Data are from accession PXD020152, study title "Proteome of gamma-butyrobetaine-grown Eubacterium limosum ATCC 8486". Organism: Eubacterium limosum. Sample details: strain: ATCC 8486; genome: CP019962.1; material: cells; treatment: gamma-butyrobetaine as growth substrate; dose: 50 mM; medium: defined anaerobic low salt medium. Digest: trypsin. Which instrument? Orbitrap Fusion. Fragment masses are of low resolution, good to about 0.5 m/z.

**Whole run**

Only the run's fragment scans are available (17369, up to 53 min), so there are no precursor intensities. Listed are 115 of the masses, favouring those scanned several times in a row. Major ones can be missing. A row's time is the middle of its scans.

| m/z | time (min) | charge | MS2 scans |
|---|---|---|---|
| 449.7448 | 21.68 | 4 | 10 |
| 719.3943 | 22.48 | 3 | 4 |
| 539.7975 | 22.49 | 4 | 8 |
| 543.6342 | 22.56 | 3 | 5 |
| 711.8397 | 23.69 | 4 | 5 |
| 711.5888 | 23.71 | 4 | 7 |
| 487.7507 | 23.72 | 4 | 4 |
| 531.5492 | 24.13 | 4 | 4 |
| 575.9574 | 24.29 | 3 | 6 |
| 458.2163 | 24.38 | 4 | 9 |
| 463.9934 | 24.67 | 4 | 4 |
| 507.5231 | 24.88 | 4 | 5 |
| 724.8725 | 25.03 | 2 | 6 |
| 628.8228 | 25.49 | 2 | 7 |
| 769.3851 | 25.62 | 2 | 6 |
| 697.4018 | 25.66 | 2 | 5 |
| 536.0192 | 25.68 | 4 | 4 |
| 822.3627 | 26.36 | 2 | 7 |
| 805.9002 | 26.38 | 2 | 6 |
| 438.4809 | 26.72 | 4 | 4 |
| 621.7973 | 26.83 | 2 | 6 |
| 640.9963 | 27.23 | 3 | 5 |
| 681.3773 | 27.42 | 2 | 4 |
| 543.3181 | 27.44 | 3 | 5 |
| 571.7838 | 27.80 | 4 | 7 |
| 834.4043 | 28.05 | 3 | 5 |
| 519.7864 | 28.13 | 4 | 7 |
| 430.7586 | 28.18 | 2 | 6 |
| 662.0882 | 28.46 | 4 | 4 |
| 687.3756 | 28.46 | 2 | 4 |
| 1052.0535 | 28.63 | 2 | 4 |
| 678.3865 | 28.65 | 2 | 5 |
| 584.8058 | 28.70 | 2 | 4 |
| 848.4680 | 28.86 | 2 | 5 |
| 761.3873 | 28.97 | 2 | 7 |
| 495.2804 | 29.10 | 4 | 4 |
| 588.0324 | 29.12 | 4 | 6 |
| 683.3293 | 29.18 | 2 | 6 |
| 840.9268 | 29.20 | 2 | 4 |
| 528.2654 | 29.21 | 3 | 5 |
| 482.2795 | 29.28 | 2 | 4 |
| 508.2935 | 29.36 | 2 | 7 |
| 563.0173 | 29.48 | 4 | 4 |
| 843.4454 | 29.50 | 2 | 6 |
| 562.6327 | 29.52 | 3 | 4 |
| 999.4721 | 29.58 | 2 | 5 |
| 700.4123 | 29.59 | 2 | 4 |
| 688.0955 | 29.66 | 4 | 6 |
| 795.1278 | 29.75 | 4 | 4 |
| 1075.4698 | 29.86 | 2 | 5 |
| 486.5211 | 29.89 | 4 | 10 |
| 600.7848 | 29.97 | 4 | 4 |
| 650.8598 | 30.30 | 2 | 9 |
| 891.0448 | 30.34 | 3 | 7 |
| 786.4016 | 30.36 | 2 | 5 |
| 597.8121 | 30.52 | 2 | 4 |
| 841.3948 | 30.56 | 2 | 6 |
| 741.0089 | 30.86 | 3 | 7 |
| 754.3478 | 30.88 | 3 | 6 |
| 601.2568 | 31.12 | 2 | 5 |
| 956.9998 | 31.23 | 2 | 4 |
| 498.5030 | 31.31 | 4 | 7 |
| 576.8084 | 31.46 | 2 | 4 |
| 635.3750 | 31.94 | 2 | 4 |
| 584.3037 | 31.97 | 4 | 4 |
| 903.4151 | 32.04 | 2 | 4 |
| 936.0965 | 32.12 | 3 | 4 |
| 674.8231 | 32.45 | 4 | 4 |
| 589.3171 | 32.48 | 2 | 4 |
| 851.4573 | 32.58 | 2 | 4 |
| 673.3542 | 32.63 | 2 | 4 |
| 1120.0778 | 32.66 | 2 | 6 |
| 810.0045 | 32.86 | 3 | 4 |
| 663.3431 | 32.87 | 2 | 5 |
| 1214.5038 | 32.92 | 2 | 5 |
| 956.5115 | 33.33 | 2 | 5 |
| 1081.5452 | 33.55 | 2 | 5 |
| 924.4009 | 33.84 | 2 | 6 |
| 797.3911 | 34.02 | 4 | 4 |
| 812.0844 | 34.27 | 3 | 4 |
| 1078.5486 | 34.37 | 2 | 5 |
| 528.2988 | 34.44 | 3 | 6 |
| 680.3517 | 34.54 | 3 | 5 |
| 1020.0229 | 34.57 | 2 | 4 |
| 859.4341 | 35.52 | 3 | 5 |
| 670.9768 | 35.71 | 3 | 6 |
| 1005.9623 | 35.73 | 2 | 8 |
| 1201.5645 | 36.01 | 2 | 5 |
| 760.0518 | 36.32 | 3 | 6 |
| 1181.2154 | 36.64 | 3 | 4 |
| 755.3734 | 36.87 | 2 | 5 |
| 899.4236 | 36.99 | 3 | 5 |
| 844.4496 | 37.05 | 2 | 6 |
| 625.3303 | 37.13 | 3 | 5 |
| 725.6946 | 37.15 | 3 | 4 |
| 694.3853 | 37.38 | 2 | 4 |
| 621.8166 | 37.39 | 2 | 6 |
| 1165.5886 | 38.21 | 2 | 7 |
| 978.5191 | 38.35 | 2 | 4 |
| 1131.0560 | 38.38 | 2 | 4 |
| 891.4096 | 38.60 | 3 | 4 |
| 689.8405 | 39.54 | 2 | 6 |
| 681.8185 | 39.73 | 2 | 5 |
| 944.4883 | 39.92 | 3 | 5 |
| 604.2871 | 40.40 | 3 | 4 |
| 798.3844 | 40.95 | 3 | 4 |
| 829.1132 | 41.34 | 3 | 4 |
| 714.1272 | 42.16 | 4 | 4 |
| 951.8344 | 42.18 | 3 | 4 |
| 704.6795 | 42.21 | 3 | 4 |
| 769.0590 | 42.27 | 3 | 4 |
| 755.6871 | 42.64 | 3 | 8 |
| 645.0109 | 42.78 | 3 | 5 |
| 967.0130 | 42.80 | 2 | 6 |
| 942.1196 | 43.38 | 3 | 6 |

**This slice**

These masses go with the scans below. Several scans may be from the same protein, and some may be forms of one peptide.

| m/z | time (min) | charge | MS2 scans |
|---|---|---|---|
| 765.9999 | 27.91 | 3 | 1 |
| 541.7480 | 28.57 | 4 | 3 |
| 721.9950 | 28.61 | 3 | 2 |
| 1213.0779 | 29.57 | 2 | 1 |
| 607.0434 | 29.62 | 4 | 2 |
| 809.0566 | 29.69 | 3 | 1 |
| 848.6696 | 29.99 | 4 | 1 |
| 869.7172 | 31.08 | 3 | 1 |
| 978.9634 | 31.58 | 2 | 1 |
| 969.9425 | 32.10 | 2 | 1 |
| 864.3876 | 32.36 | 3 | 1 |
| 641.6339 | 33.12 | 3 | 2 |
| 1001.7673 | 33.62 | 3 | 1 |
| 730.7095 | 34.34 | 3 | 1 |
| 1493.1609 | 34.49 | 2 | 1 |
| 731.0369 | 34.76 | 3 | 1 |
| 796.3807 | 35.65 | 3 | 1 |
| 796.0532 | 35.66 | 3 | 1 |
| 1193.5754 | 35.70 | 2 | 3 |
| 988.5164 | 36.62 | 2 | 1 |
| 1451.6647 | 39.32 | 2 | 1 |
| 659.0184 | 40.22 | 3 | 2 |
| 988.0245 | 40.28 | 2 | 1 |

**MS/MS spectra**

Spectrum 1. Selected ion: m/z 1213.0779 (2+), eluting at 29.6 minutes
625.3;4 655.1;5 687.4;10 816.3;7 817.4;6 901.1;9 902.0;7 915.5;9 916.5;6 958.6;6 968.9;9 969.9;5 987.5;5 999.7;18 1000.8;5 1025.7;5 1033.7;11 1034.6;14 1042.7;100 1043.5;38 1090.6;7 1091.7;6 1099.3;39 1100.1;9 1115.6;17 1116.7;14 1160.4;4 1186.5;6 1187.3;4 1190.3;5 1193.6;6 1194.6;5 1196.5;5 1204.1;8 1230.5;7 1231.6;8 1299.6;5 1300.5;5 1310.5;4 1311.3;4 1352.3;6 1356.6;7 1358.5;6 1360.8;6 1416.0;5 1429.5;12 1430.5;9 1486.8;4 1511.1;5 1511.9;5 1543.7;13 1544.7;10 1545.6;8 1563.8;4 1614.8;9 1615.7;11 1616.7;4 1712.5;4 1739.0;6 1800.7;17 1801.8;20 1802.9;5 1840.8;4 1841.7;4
Explained peaks: 687.4 = y6 | 816.3 = y7 | 915.5 = y8 | 1115.6 = y10 | 1230.5 = y11 | 1358.5 = y12 | 1429.5 = y13 | 1543.7 = y14 | 1614.8 = y15 | 1800.7 = y16 | 901.1 = y16^2 | 958.6 = y17^2 | 1042.7 = y19^2 | 1099.3 = y20^2 | 625.3 = b6 | 1310.5 = b12 | 1033.7 = y19-H2O^2 | 1204.1 = p-H2O^2 | 916.5 = y8 13C | 1116.7 = y10 13C | 1311.3 = b12 13C | 1430.5 = y13 13C | 1544.7 = y14 13C | 1615.7 = y15 13C | 1801.8 = y16 13C
Call: VEIPADWANAQDEAVEAKDEPK, 0.99
From: Pyruvate:ferredoxin oxidoreductase (nifJ, A0AAC9W427)

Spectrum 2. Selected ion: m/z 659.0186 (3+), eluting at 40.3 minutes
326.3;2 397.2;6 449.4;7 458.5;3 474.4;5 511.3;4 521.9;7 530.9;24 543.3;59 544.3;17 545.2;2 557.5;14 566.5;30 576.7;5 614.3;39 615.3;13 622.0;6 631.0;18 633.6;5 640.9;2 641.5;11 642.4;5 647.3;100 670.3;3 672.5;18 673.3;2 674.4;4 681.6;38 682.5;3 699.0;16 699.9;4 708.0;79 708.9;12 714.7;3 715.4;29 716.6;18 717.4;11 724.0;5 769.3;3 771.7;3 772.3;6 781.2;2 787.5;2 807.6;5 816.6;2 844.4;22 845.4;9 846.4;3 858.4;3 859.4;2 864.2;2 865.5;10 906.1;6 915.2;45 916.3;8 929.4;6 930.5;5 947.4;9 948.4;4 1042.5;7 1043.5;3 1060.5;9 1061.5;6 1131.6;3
Explained peaks: 543.3 = y5 | 614.3 = y6 | 715.4 = y7 | 844.4 = y8 | 458.5 = y9^2 | 724.0 = y14^2 | 947.4 = b9 | 474.4 = b9^2 | 1060.5 = b10 | 530.9 = b10^2 | 1131.6 = b11 | 566.5 = b11^2 | 631.0 = b12^2 | 681.6 = b13^2 | 865.5 = b17^2 | 915.2 = b18^2 | 397.2 = b4-H2O | 511.3 = b5-H2O | 674.4 = b6-H2O | 1042.5 = b10-H2O | 557.5 = b11-H2O^2 | 672.5 = b13-H2O^2 | 708.0 = b14-H2O^2 | 544.3 = y5 13C | 615.3 = y6 13C | 845.4 = y8 13C | 948.4 = b9 13C | 1061.5 = b10 13C
Call: ETLANYLAAIAETAPEAVK, 0.99
From: Pyruvate:ferredoxin oxidoreductase (nifJ, A0AAC9W427)

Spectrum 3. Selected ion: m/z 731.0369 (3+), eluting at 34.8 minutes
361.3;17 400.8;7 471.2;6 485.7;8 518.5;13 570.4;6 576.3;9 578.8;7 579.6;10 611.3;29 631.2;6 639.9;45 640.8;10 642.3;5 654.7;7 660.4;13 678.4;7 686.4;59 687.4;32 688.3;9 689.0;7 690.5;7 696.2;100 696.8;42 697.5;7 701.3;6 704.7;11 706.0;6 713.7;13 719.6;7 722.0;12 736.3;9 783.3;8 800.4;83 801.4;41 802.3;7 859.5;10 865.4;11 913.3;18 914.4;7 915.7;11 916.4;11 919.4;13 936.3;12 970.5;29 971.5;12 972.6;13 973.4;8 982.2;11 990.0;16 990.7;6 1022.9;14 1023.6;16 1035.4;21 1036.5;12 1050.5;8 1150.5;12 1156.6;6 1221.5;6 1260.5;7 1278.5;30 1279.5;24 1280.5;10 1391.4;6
Explained peaks: 361.3 = y3 | 686.4 = y6 | 800.4 = y7 | 400.8 = y7^2 | 970.5 = y9 | 485.7 = y9^2 | 1156.6 = y11 | 578.8 = y11^2 | 990.0 = y18^2 | 736.3 = b6 | 865.4 = b7 | 936.3 = b8 | 1035.4 = b9 | 1150.5 = b10 | 1221.5 = b11 | 611.3 = b11^2 | 1278.5 = b12 | 639.9 = b12^2 | 696.2 = b13^2 | 859.5 = b16^2 | 972.6 = b18^2 | 1022.9 = b19^2 | 783.3 = y7-NH3 | 919.4 = b8-NH3 | 1260.5 = b12-H2O | 687.4 = y6 13C | 801.4 = y7 13C | 971.5 = y9 13C | 1036.5 = b9 13C | 1279.5 = b12 13C
Call: IVN(+0.98)MNYEAVDAGINPDILTK, 0.50; or IVNMN(+0.98)YEAVDAGINPDILTK, 0.45
From: Pyruvate:ferredoxin oxidoreductase (nifJ, A0AAC9W427)

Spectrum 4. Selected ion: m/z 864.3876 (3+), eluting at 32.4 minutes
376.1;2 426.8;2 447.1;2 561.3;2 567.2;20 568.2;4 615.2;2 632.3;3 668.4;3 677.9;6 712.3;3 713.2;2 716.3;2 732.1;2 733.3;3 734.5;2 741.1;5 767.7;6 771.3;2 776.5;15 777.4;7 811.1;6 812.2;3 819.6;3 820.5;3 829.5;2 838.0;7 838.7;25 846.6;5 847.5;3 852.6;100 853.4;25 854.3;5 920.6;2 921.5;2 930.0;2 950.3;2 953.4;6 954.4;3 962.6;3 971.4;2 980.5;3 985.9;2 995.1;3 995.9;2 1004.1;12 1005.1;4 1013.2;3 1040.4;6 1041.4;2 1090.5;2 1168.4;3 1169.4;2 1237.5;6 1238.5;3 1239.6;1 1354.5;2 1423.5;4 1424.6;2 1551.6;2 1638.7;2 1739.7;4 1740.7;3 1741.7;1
Explained peaks: 567.2 = y4 | 668.4 = y5 | 852.6 = y7 | 426.8 = y7^2 | 953.4 = y8 | 1040.4 = y9 | 1168.4 = y11 | 1354.5 = y12 | 677.9 = y12^2 | 930.0 = y17^2 | 980.5 = y18^2 | 376.1 = b3 | 561.3 = b5 | 632.3 = b6 | 733.3 = b7 | 950.3 = b9 | 1237.5 = b12 | 1423.5 = b13 | 712.3 = b13^2 | 741.1 = b14^2 | 1551.6 = b15 | 776.5 = b15^2 | 1638.7 = b16 | 1739.7 = b17 | 962.6 = b19^2 | 1013.2 = b20^2 | 971.4 = y18-H2O^2 | 615.2 = b6-NH3 | 716.3 = b7-NH3 | 1004.1 = b20-H2O^2 | 568.2 = y4 13C | 734.5 = b7 13C | 954.4 = y8 13C | 1041.4 = y9 13C | 1169.4 = y11 13C | 1238.5 = b12 13C | 1424.6 = b13 13C | 1740.7 = b17 13C
Call: MMIANATGC(+57.02)SSIWGASTPSTPYC(+57.02)K, 0.99
From: Pyruvate:ferredoxin oxidoreductase (nifJ, A0AAC9W427)

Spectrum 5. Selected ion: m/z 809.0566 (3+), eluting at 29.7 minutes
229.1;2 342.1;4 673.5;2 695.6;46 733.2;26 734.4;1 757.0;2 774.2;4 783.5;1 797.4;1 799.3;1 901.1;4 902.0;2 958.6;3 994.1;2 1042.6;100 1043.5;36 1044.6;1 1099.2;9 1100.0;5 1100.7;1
Same neutral mass as scan 1, at another charge and at about the same time. Shared peaks include scan 1's y16^2, y17^2, y19^2 and y20^2.
Explained peaks: 901.1 = y16^2 | 958.6 = y17^2 | 994.1 = y18^2 | 1042.6 = y19^2 | 695.6 = y19^3 | 1099.2 = y20^2 | 733.2 = y20^3 | 229.1 = b2 | 342.1 = b3
Call: VEIPADWANAQDEAVEAKDEPK, 0.60; or anything else, 0.40
From: Pyruvate:ferredoxin oxidoreductase (nifJ, A0AAC9W427), if the peptide is right

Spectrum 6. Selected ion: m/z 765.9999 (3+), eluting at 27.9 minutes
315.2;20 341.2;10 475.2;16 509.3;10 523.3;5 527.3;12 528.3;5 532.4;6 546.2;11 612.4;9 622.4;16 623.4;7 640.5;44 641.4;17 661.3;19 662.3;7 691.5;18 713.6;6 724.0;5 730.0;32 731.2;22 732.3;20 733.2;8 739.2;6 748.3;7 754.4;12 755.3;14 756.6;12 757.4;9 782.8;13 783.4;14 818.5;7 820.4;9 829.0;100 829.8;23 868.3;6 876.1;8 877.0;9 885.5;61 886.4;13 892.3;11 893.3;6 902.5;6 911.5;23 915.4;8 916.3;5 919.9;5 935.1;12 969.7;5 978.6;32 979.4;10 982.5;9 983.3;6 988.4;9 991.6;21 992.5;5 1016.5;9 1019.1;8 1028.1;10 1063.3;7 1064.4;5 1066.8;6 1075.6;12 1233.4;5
Explained peaks: 315.2 = y3 | 475.2 = y4 | 546.2 = y5 | 661.3 = y6 | 732.3 = y7 | 892.3 = y8 | 1063.3 = y10 | 532.4 = y10^2 | 691.5 = y13^2 | 829.0 = y15^2 | 885.5 = y16^2 | 935.1 = y17^2 | 978.6 = y18^2 | 1028.1 = y19^2 | 341.2 = b3 | 527.3 = b5 | 755.3 = b7 | 915.4 = b8 | 1016.5 = b9 | 1233.4 = b11 | 782.8 = b14^2 | 818.5 = b15^2 | 911.5 = b17^2 | 991.6 = b18^2 | 1075.6 = b20^2 | 988.4 = y9-H2O | 523.3 = y10-H2O^2 | 1019.1 = y19-H2O^2 | 509.3 = b5-H2O | 622.4 = b6-H2O | 902.5 = b17-H2O^2 | 982.5 = b18-H2O^2 | 612.4 = y11^2 or a6 | 640.5 = b6 or y12^2 | 528.3 = b5 13C | 662.3 = y6 13C | 733.2 = y7 13C | 893.3 = y8 13C | 916.3 = b8 13C | 1064.4 = y10 13C
Call: IQVSVLDC(+57.02)TGC(+57.02)GNC(+57.02)ADAC(+57.02)PAK, 0.99
From: Pyruvate:ferredoxin oxidoreductase (nifJ, A0AAC9W427)

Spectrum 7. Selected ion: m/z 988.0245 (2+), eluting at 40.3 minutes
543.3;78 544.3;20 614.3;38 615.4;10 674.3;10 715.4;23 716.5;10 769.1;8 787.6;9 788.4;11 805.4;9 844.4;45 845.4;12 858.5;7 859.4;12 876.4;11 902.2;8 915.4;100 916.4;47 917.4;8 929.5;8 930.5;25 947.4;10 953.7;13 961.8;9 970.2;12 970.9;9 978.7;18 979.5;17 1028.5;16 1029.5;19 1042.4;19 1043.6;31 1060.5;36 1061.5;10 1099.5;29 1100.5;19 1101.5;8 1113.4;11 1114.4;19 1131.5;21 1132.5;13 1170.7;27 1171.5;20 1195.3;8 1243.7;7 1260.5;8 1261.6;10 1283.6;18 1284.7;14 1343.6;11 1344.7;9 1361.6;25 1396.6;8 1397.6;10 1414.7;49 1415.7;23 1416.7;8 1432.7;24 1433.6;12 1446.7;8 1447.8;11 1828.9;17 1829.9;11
Same neutral mass as scan 2, in a different charge state and at about the same time. Recurring here: that scan's b9, b10, b11, y5, y6, y7 and y8.
Explained peaks: 543.3 = y5 | 614.3 = y6 | 715.4 = y7 | 844.4 = y8 | 915.4 = y9 | 1028.5 = y10 | 1099.5 = y11 | 1170.7 = y12 | 1283.6 = y13 | 1446.7 = y14 | 805.4 = b7 | 876.4 = b8 | 947.4 = b9 | 1060.5 = b10 | 1131.5 = b11 | 1260.5 = b12 | 1361.6 = b13 | 1432.7 = b14 | 1828.9 = b18 | 674.3 = b6-H2O | 788.4 = b7-NH3 | 858.5 = b8-H2O | 859.4 = b8-NH3 | 929.5 = b9-H2O | 930.5 = b9-NH3 | 1042.4 = b10-H2O | 1043.6 = b10-NH3 | 1243.7 = b12-NH3 | 1343.6 = b13-H2O | 1414.7 = b14-H2O | 544.3 = y5 13C | 615.4 = y6 13C | 716.5 = y7 13C | 845.4 = y8 13C | 916.4 = y9 13C | 1061.5 = b10 13C | 1100.5 = y11 13C | 1132.5 = b11 13C | 1171.5 = y12 13C | 1284.7 = y13 13C | 1344.7 = b13-H2O 13C | 1415.7 = b14-H2O 13C | 1433.6 = b14 13C | 1829.9 = b18 13C
Call: ETLANYLAAIAETAPEAVK, 0.99
From: Pyruvate:ferredoxin oxidoreductase (nifJ, A0AAC9W427)

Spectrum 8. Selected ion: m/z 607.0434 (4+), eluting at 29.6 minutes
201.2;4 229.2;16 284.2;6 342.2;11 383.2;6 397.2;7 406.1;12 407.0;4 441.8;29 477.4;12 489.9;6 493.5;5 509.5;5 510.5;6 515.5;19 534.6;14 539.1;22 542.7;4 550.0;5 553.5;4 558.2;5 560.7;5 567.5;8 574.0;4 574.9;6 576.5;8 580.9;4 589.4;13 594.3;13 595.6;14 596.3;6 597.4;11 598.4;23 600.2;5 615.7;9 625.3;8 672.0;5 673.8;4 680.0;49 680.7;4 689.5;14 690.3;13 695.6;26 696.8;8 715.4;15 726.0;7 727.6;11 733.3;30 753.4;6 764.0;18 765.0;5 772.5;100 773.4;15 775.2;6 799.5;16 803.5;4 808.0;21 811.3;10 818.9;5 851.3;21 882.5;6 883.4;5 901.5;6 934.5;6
Explained peaks: 615.7 = y11^2 | 680.0 = y12^2 | 715.4 = y13^2 | 477.4 = y13^3 | 772.5 = y14^2 | 515.5 = y14^3 | 808.0 = y15^2 | 539.1 = y15^3 | 695.6 = y19^3 | 733.3 = y20^3 | 229.2 = b2 | 342.2 = b3 | 510.5 = b5 | 625.3 = b6 | 811.3 = b7 | 882.5 = b8 | 589.4 = b11-H2O^2 | 201.2 = a2 | 598.4 = b11^2 or y5-H2O
Call: VEIPADWANAQDEAVEAKDEPK, 0.99
From: Pyruvate:ferredoxin oxidoreductase (nifJ, A0AAC9W427)

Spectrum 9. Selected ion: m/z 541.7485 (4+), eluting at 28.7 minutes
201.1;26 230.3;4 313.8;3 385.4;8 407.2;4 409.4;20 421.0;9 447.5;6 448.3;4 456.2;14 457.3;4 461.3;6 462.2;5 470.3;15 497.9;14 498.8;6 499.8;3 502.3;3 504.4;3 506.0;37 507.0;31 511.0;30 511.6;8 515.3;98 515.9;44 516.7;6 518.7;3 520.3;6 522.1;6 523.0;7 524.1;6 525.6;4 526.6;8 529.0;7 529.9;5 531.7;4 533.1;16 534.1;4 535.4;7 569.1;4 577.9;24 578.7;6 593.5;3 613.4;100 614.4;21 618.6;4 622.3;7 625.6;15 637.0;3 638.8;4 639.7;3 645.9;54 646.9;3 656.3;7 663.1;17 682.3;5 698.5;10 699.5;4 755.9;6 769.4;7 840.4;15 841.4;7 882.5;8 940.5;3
Explained peaks: 497.9 = y7^2 | 577.9 = y8^2 | 613.4 = y9^2 | 409.4 = y9^3 | 663.1 = y10^2 | 698.5 = y11^2 | 755.9 = y12^2 | 645.9 = y16^3 | 230.3 = b2 | 769.4 = b7 | 840.4 = b8 | 421.0 = b8^2 | 470.3 = b9^2 | 506.0 = b10^2 | 841.4 = b8 13C
Call: TQSHEADAVAC(+57.02)GYWHLYR, 0.90
From: Pyruvate:ferredoxin oxidoreductase (nifJ, A0AAC9W427)

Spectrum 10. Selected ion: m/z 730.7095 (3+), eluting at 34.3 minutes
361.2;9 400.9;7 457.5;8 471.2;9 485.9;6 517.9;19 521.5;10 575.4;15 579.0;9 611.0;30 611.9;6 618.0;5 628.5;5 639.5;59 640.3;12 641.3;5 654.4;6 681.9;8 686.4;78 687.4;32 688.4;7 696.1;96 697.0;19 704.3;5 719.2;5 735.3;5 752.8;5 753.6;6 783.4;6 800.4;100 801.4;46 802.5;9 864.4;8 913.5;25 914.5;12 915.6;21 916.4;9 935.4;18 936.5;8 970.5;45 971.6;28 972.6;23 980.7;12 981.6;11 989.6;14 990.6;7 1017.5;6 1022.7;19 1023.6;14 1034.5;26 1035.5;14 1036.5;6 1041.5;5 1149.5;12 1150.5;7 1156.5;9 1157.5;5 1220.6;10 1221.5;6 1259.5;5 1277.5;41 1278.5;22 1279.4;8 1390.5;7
Explained peaks: 361.2 = y3 | 686.4 = y6 | 800.4 = y7 | 400.9 = y7^2 | 913.5 = y8 | 970.5 = y9 | 485.9 = y9^2 | 1041.5 = y10 | 521.5 = y10^2 | 1156.5 = y11 | 579.0 = y11^2 | 628.5 = y12^2 | 989.6 = y18^2 | 735.3 = b6 | 864.4 = b7 | 935.4 = b8 | 1034.5 = b9 | 517.9 = b9^2 | 1149.5 = b10 | 575.4 = b10^2 | 1220.6 = b11 | 611.0 = b11^2 | 1277.5 = b12 | 639.5 = b12^2 | 1390.5 = b13 | 696.1 = b13^2 | 752.8 = b14^2 | 915.6 = b17^2 | 1022.7 = b19^2 | 783.4 = y7-NH3 | 1017.5 = b9-NH3 | 1259.5 = b12-H2O | 687.4 = y6 13C | 914.5 = y8 13C | 936.5 = b8 13C | 971.6 = y9 13C | 1035.5 = b9 13C | 1150.5 = b10 13C | 1157.5 = y11 13C | 1221.5 = b11 13C | 1278.5 = b12 13C
Call: IVNMNYEAVDAGINPDILTK, 0.99
From: Pyruvate:ferredoxin oxidoreductase (nifJ, A0AAC9W427)

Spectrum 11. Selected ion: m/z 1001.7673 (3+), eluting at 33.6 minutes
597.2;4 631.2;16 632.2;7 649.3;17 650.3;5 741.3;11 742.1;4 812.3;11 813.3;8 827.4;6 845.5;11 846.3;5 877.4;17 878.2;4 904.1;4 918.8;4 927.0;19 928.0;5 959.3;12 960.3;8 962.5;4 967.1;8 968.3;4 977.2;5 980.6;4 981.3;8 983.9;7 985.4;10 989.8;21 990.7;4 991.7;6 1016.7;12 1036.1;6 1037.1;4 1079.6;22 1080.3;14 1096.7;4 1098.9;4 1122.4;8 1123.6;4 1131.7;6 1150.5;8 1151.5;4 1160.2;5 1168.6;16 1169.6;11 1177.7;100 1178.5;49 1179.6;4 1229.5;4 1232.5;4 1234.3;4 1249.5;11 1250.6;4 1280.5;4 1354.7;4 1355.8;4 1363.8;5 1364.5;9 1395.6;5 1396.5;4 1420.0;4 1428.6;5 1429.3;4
Explained peaks: 597.2 = y5 | 741.3 = y7 | 812.3 = y8 | 959.3 = y9 | 1280.5 = y12 | 1395.6 = y13 | 877.4 = y16^2 | 927.0 = y17^2 | 1036.1 = y19^2 | 1079.6 = y20^2 | 1177.7 = y22^2 | 649.3 = b6 | 1150.5 = b11 | 1249.5 = b12 | 1364.5 = b13 | 1168.6 = y22-H2O^2 | 631.2 = b6-H2O | 827.4 = b8-H2O | 985.4 = b10-H2O | 1232.5 = b12-NH3 | 650.3 = b6 13C | 742.1 = y7 13C | 960.3 = y9 13C | 1151.5 = b11 13C | 1250.6 = b12 13C | 1396.5 = y13 13C
Call: FEGN(+0.98)SIPVSAFVDNEDGTYM(+15.99)AGSSAYEK via the M+1 peak, 0.90
From: Pyruvate:ferredoxin oxidoreductase (nifJ, A0AAC9W427)

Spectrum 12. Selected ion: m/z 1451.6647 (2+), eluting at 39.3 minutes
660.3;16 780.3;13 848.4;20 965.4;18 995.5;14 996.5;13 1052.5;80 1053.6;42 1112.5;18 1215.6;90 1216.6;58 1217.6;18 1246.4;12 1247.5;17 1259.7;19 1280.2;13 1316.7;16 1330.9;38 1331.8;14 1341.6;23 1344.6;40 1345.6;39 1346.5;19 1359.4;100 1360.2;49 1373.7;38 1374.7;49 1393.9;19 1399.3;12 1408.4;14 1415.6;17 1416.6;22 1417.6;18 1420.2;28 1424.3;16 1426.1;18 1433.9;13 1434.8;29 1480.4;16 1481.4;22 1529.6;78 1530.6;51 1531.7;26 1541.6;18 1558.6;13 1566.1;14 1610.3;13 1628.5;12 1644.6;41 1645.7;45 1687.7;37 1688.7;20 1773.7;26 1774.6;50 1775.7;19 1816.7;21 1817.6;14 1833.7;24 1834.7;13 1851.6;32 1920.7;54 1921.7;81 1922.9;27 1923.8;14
Explained peaks: 660.3 = y6 | 848.4 = y8 | 995.5 = y9 | 1052.5 = y10 | 1215.6 = y11 | 1344.6 = y12 | 1415.6 = y13 | 1529.6 = y14 | 1644.6 = y15 | 1773.7 = y16 | 1920.7 = y17 | 1246.4 = y22^2 | 1330.9 = y24^2 | 1359.4 = y25^2 | 1373.7 = b13 | 1558.6 = b15 | 1687.7 = b16 | 965.4 = b10-NH3 | 1112.5 = b11-NH3 | 1541.6 = b15-NH3 | 1833.7 = b17-NH3 | 1053.6 = y10 13C | 1216.6 = y11 13C | 1345.6 = y12 13C | 1530.6 = y14 13C | 1645.7 = y15 13C | 1688.7 = b16 13C | 1834.7 = b17-NH3 13C
Call: GQGPAWANSLFEDNAEYGFGMLQASNK, 0.99
From: Pyruvate:ferredoxin oxidoreductase (nifJ, A0AAC9W427)

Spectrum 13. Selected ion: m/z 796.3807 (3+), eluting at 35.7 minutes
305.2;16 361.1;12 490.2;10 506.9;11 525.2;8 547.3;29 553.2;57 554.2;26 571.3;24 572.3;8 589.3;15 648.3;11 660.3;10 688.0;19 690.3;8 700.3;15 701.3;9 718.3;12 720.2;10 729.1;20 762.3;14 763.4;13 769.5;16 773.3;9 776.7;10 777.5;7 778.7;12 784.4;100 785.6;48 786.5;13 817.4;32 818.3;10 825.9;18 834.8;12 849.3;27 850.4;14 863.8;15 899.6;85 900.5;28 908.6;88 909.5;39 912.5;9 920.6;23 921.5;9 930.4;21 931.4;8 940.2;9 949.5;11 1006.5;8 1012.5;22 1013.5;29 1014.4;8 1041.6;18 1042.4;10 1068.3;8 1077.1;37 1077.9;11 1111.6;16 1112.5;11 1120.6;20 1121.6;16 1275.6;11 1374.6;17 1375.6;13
Explained peaks: 305.2 = y3 | 490.2 = y5 | 547.3 = y6 | 648.3 = y7 | 763.4 = y8 | 850.4 = y9 | 1013.5 = y10 | 571.3 = b5 | 718.3 = b6 | 817.4 = b7 | 930.4 = b8 | 1275.6 = b11 | 1374.6 = b12 | 688.0 = b12^2 | 769.5 = b13^2 | 553.2 = b5-H2O | 700.3 = b6-H2O | 912.5 = b8-H2O | 690.3 = a6 | 949.5 = b17^2 or y18-H2O^2 | 572.3 = b5 13C | 818.3 = b7 13C | 931.4 = b8 13C | 1014.4 = y10 13C | 1375.6 = b12 13C
Call: EDINVFVLDTEVYSN(+0.98)TGGQASK, 0.80; or EDINVFVLDTEVYSNTGGQASK via the M+1 peak, 0.15
From: Pyruvate:ferredoxin oxidoreductase (nifJ, A0AAC9W427)

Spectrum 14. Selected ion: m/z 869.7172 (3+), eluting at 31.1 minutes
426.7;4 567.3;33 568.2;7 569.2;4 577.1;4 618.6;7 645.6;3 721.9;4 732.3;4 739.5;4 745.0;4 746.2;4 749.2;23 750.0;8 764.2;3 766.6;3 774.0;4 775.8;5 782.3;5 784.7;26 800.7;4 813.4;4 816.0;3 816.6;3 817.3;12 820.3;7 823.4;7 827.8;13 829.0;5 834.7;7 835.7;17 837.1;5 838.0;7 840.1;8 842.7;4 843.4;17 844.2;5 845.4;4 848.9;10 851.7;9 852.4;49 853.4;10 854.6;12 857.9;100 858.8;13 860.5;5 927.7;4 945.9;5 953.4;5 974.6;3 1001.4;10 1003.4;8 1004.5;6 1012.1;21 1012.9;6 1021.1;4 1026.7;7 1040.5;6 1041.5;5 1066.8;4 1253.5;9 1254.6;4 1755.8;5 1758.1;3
Compared with scan 4, this peptide measures about 15.99 Da heavier. Shared peaks include that scan's y4, y7, y7^2, y8 and y9. Shifted by that mass, divided by the ion's charge: that scan's b5 to 577.1, b12 to 1253.5, b15^2 to 784.7, b17 to 1755.8, b20^2 to 1021.1.
Explained peaks: 567.3 = y4 | 852.4 = y7 | 426.7 = y7^2 | 953.4 = y8 | 1040.5 = y9 | 577.1 = b5 | 1253.5 = b12 | 784.7 = b15^2 | 827.8 = b16^2 | 1755.8 = b17 | 1021.1 = b20^2 | 732.3 = b7-NH3 | 1012.1 = b20-H2O^2 | 749.2 = b7 or b14^2 | 568.2 = y4 13C | 853.4 = y7 13C | 1254.6 = b12 13C
Call: M(+15.99)MIANATGC(+57.02)SSIWGASTPSTPYC(+57.02)K, 0.55; or MM(+15.99)IANATGC(+57.02)SSIWGASTPSTPYC(+57.02)K, 0.35
From: Pyruvate:ferredoxin oxidoreductase (nifJ, A0AAC9W427)

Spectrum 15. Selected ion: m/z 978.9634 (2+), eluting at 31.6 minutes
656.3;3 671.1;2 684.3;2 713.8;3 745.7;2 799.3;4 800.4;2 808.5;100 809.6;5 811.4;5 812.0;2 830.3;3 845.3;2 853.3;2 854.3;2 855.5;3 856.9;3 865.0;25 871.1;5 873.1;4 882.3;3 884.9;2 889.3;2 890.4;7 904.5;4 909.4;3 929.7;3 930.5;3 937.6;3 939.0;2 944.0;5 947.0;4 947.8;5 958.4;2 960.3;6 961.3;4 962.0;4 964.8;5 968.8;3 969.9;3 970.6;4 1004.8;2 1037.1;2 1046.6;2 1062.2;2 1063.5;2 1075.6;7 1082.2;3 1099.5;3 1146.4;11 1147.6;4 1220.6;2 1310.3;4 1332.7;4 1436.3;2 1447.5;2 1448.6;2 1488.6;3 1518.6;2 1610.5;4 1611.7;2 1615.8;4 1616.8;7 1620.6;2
Against scan 1, the neutral mass is about 468.23 Da lighter. Moved by the same mass, divided by the ion's charge: scan 1's y14 to 1075.6 (y10 here), y15 to 1146.4 (y11 here), y16 to 1332.7 (y12 here), y19^2 to 808.5 (y15^2 here), y20^2 to 865.0 (y16^2 here).
Explained peaks: 889.3 = y8 | 960.3 = y9 | 1075.6 = y10 | 1146.4 = y11 | 1332.7 = y12 | 1615.8 = y15 | 808.5 = y15^2 | 865.0 = y16^2 | 811.4 = b7 | 882.3 = b8 | 854.3 = a8 | 961.3 = y9 13C
Call: VEIPADWAN(+0.98)AQDEAVEAK, 0.70; or VEIPADWANAQ(+0.98)DEAVEAK, 0.25
From: Pyruvate:ferredoxin oxidoreductase (nifJ, A0AAC9W427)

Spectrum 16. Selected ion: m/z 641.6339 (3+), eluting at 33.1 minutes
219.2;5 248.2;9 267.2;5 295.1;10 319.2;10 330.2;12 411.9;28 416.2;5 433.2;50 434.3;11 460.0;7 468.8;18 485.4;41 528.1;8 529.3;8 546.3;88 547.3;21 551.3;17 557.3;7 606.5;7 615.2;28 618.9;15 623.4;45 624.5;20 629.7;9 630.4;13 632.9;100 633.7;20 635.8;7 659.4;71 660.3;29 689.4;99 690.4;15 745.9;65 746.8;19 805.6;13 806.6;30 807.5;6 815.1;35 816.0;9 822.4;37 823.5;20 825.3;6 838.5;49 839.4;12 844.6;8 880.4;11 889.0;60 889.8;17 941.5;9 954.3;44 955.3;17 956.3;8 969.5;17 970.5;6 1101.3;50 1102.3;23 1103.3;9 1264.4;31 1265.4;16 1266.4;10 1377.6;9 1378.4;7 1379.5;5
Explained peaks: 248.2 = y2 | 319.2 = y3 | 433.2 = y4 | 546.3 = y5 | 659.4 = y6 | 330.2 = y6^2 | 822.4 = y7 | 411.9 = y7^2 | 969.5 = y8 | 485.4 = y8^2 | 815.1 = y14^2 | 880.4 = y15^2 | 295.1 = b2 | 825.3 = b7 | 954.3 = b8 | 1101.3 = b9 | 551.3 = b9^2 | 1264.4 = b10 | 632.9 = b10^2 | 1377.6 = b11 | 689.4 = b11^2 | 745.9 = b12^2 | 838.5 = b14^2 | 889.0 = b15^2 | 416.2 = y4-NH3 | 528.1 = y5-H2O | 468.8 = b8-H2O^2 | 267.2 = a2 | 635.8 = p-H2O^3 | 434.3 = y4 13C | 547.3 = y5 13C | 660.3 = y6 13C | 823.5 = y7 13C | 955.3 = b8 13C | 970.5 = y8 13C | 1102.3 = b9 13C | 1265.4 = b10 13C | 1378.4 = b11 13C
Call: YMAENDTEFYIINATK, 0.99
From: Pyruvate:ferredoxin oxidoreductase (nifJ, A0AAC9W427)

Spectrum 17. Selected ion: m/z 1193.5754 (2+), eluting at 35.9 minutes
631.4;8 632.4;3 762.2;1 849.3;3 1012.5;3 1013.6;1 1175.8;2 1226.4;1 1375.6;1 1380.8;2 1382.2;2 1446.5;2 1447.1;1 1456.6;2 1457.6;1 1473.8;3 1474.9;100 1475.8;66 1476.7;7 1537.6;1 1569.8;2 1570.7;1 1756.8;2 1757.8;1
Explained peaks: 849.3 = y9 | 1012.5 = y10 | 1456.6 = y14 | 1537.6 = b13 | 631.4 = y7-NH3 | 632.4 = y7-NH3 13C | 1013.6 = y10 13C | 1457.6 = y14 13C
Call: EDINVFVLDTEVYSNTGGQASK, 0.60; or anything else, 0.40
From: Pyruvate:ferredoxin oxidoreductase (nifJ, A0AAC9W427), if the peptide is right

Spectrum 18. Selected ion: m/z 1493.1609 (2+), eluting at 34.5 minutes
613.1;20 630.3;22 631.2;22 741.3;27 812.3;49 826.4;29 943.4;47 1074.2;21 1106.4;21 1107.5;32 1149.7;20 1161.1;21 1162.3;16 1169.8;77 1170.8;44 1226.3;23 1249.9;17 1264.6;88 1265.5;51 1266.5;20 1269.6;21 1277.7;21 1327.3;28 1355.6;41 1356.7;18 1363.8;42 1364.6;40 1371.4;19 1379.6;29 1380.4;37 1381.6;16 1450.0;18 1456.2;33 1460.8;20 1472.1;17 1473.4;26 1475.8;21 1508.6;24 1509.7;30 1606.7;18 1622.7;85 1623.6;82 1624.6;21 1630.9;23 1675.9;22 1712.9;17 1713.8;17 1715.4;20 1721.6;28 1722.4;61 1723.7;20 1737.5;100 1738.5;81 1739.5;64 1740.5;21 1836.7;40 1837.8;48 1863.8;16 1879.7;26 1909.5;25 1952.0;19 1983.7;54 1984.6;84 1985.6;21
Explained peaks: 741.3 = y7 | 812.3 = y8 | 943.4 = y9 | 1106.4 = y10 | 1264.6 = y12 | 1379.6 = y13 | 1508.6 = y14 | 1622.7 = y15 | 1737.5 = y16 | 1836.7 = y17 | 1983.7 = y18 | 1169.8 = y22^2 | 1226.3 = y23^2 | 1269.6 = y24^2 | 1355.6 = y26^2 | 1149.7 = b11 | 1363.8 = b13 | 1606.7 = b15 | 1721.6 = b16 | 1879.7 = b18 | 630.3 = b6-H2O | 826.4 = b8-H2O | 1460.8 = b14-NH3 | 1265.5 = y12 13C | 1623.6 = y15 13C | 1738.5 = y16 13C | 1837.8 = y17 13C
Call: FEGNSIPVSAFVDNEDGTYMAGSSAYEK, 0.99
From: Pyruvate:ferredoxin oxidoreductase (nifJ, A0AAC9W427)

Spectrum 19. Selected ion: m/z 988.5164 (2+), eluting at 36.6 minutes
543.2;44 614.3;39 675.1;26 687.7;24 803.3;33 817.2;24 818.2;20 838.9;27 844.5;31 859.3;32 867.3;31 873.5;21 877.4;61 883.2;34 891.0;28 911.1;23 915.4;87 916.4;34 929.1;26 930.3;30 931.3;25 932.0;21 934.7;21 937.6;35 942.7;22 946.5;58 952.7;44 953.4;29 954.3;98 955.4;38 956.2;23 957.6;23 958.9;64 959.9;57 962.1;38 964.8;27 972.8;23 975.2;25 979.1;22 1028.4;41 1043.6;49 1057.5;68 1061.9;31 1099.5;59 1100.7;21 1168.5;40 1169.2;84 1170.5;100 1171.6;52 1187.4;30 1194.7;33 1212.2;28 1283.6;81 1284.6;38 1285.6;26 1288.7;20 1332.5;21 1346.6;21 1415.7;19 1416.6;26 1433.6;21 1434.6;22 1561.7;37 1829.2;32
Relative to scan 7, the neutral mass is about 0.98 Da heavier. Shared peaks include scan 7's y5, y6, y8, y9, y10, y11, y12 and y13.
Explained peaks: 543.2 = y5 | 614.3 = y6 | 844.5 = y8 | 915.4 = y9 | 1028.4 = y10 | 1099.5 = y11 | 1170.5 = y12 | 1283.6 = y13 | 1561.7 = y15 | 873.5 = y17^2 | 877.4 = b8 | 1433.6 = b14 | 675.1 = b6-H2O | 859.3 = b8-H2O | 1415.7 = b14-H2O | 1416.6 = b14-NH3 | 916.4 = y9 13C | 1171.6 = y12 13C | 1284.6 = y13 13C | 1434.6 = b14 13C
Call: ETLAN(+0.98)YLAAIAETAPEAVK, 0.95
From: Pyruvate:ferredoxin oxidoreductase (nifJ, A0AAC9W427)

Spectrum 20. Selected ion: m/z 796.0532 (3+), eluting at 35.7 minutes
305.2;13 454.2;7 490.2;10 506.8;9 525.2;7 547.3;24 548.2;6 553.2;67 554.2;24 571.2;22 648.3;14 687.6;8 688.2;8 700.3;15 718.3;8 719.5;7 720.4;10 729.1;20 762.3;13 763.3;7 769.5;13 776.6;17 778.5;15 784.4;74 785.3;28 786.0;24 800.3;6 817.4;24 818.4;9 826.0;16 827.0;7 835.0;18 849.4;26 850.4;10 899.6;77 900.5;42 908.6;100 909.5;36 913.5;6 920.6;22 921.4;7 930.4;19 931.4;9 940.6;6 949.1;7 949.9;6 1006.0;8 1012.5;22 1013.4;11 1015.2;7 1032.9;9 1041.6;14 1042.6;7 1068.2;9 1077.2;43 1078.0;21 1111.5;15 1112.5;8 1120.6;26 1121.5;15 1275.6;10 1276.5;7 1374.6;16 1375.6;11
Explained peaks: 305.2 = y3 | 490.2 = y5 | 547.3 = y6 | 648.3 = y7 | 762.3 = y8 | 849.4 = y9 | 1012.5 = y10 | 506.8 = y10^2 | 1111.5 = y11 | 729.1 = y14^2 | 835.0 = y16^2 | 908.6 = y17^2 | 1015.2 = y19^2 | 571.2 = b5 | 718.3 = b6 | 817.4 = b7 | 930.4 = b8 | 1275.6 = b11 | 1374.6 = b12 | 769.5 = b13^2 | 920.6 = b16^2 | 1041.6 = b19^2 | 1077.2 = b20^2 | 776.6 = y15-H2O^2 | 826.0 = y16-H2O^2 | 899.6 = y17-H2O^2 | 1006.0 = y19-H2O^2 | 454.2 = b4-H2O | 553.2 = b5-H2O | 700.3 = b6-H2O | 800.3 = b7-NH3 | 913.5 = b8-NH3 | 1068.2 = b20-H2O^2 | 548.2 = y6 13C | 763.3 = y8 13C | 818.4 = b7 13C | 850.4 = y9 13C | 931.4 = b8 13C | 1013.4 = y10 13C | 1112.5 = y11 13C | 1276.5 = b11 13C | 1375.6 = b12 13C
Call: EDINVFVLDTEVYSNTGGQASK, 0.99
From: Pyruvate:ferredoxin oxidoreductase (nifJ, A0AAC9W427)

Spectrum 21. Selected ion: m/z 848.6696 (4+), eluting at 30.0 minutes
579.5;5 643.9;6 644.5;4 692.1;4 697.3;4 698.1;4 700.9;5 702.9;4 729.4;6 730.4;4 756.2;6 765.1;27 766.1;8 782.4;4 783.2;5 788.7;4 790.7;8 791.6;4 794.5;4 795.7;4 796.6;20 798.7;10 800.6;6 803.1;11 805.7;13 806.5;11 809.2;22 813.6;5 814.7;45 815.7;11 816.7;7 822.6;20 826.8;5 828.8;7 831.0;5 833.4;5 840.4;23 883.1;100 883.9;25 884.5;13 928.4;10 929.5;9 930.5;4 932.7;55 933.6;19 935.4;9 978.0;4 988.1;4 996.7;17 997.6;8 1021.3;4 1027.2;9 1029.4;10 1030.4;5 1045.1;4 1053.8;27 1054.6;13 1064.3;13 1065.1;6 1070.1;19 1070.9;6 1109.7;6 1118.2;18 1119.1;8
Explained peaks: 729.4 = y6 | 883.1 = y15^2 | 932.7 = y16^2 | 1053.8 = y18^2 | 1118.2 = y19^2 | 935.4 = y24^3 | 1027.2 = y26^3 | 1070.1 = y27^3 | 928.4 = b8 | 765.1 = b13^2 | 814.7 = b14^2 | 996.7 = y17^2 or b26^3 | 730.4 = y6 13C
Call: ALEM(+15.99)KPLETQENQVANWEYATTVPVKDDR, 0.99
From: Pyruvate:ferredoxin oxidoreductase (nifJ, A0AAC9W427)

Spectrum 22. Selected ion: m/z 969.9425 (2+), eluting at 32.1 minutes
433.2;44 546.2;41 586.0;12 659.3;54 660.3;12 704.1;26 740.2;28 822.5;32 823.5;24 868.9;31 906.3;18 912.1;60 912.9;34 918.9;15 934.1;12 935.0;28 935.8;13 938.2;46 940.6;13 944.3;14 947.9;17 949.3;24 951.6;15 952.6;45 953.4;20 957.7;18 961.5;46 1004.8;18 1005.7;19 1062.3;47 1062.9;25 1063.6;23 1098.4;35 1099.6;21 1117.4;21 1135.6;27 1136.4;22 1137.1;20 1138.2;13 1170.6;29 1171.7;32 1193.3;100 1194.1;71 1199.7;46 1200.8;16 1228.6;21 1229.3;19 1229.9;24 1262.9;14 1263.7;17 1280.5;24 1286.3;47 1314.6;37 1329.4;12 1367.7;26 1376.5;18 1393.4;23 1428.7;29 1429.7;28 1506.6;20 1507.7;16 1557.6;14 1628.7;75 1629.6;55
Compared with scan 16, this peptide measures about 15.99 Da heavier. The peaks in common include that scan's y4, y5, y6 and y7. Shifted by that mass: that scan's b9 to 1117.4, b10 to 1280.5, b11 to 1393.4.
Explained peaks: 433.2 = y4 | 546.2 = y5 | 659.3 = y6 | 822.5 = y7 | 1098.4 = y9 | 1199.7 = y10 | 1314.6 = y11 | 1428.7 = y12 | 1557.6 = y13 | 1628.7 = y14 | 740.2 = b6 | 1117.4 = b9 | 1280.5 = b10 | 1393.4 = b11 | 1506.6 = b12 | 1376.5 = b11-NH3 | 660.3 = y6 13C | 1099.6 = y9 13C | 1200.8 = y10 13C | 1429.7 = y12 13C | 1507.7 = b12 13C | 1629.6 = y14 13C
Call: YM(+15.99)AENDTEFYIINATK, 0.99
From: Pyruvate:ferredoxin oxidoreductase (nifJ, A0AAC9W427)

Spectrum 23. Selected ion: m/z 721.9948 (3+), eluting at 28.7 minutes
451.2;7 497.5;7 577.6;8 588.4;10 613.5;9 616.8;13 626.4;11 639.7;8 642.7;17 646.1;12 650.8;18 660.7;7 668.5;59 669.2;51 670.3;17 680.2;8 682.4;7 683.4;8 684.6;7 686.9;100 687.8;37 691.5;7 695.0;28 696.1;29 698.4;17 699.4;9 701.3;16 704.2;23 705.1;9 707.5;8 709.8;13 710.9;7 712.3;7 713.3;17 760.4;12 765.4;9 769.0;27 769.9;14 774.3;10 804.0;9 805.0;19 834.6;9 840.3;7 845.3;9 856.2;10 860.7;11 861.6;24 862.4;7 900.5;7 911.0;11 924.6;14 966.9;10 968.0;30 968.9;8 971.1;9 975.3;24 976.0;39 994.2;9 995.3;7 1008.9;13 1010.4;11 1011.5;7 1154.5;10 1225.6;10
Same neutral mass as scan 9, in a different charge state and at about the same time. Recurring here: that scan's b8, y9^2 and y11^2.
Explained peaks: 451.2 = y3 | 588.4 = y4 | 774.3 = y5 | 1154.5 = y8 | 1225.6 = y9 | 613.5 = y9^2 | 698.4 = y11^2 | 856.2 = y14^2 | 924.6 = y15^2 | 616.8 = y15^3 | 968.0 = y16^2 | 840.3 = b8 | 1010.4 = b10 | 696.1 = b13^2 | 686.9 = b13-H2O^2 | 1011.5 = b10 13C
Call: TQSHEADAVAC(+57.02)GYWHLYR, 0.99
From: Pyruvate:ferredoxin oxidoreductase (nifJ, A0AAC9W427)

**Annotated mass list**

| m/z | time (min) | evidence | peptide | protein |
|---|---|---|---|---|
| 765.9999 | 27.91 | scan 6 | IQVSVLDC(+57.02)TGC(+57.02)GNC(+57.02)ADAC(+57.02)PAK | nifJ |
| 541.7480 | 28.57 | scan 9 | TQSHEADAVAC(+57.02)GYWHLYR | nifJ |
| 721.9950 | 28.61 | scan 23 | TQSHEADAVAC(+57.02)GYWHLYR | nifJ |
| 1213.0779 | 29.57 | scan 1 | VEIPADWANAQDEAVEAKDEPK | nifJ |
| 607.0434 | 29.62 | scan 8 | VEIPADWANAQDEAVEAKDEPK | nifJ |
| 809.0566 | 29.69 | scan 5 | VEIPADWANAQDEAVEAKDEPK (uncertain) | nifJ, if the peptide is right |
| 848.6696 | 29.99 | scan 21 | ALEM(+15.99)KPLETQENQVANWEYATTVPVKDDR | nifJ |
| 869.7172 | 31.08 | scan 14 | M(+15.99)MIANATGC(+57.02)SSIWGASTPSTPYC(+57.02)K (site uncertain) | nifJ |
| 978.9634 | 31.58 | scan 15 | VEIPADWAN(+0.98)AQDEAVEAK (site uncertain) | nifJ |
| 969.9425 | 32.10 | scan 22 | YM(+15.99)AENDTEFYIINATK | nifJ |
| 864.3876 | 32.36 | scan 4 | MMIANATGC(+57.02)SSIWGASTPSTPYC(+57.02)K | nifJ |
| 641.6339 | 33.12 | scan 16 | YMAENDTEFYIINATK | nifJ |
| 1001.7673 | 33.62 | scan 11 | FEGN(+0.98)SIPVSAFVDNEDGTYM(+15.99)AGSSAYEK via the M+1 peak | nifJ |
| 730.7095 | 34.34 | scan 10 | IVNMNYEAVDAGINPDILTK | nifJ |
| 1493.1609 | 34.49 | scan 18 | FEGNSIPVSAFVDNEDGTYMAGSSAYEK | nifJ |
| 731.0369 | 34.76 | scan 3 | IVN(+0.98)MNYEAVDAGINPDILTK (site uncertain) | nifJ |
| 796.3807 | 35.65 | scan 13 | EDINVFVLDTEVYSN(+0.98)TGGQASK (uncertain) | nifJ |
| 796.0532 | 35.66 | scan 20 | EDINVFVLDTEVYSNTGGQASK | nifJ |
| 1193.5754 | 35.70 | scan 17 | EDINVFVLDTEVYSNTGGQASK (uncertain) | nifJ, if the peptide is right |
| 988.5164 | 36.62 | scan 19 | ETLAN(+0.98)YLAAIAETAPEAVK | nifJ |
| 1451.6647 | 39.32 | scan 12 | GQGPAWANSLFEDNAEYGFGMLQASNK | nifJ |
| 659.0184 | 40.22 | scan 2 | ETLANYLAAIAETAPEAVK | nifJ |
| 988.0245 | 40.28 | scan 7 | ETLANYLAAIAETAPEAVK | nifJ |

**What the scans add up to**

- Scans 1, 2, 3, 4, 6, 7, 8, 9, 10, 11, 12, 13, 14, 15, 16, 18, 19, 20, 21, 22 and 23: 12 peptides of Pyruvate:ferredoxin oxidoreductase (nifJ, A0AAC9W427). These scans cover residues 531-546, 596-637, 649-676, 740-760, 763-791, 833-856, 860-886, 889-907, 988-1009 and 1089-1106 of its 1178 residues. Scans 5 and 17 may belong here too.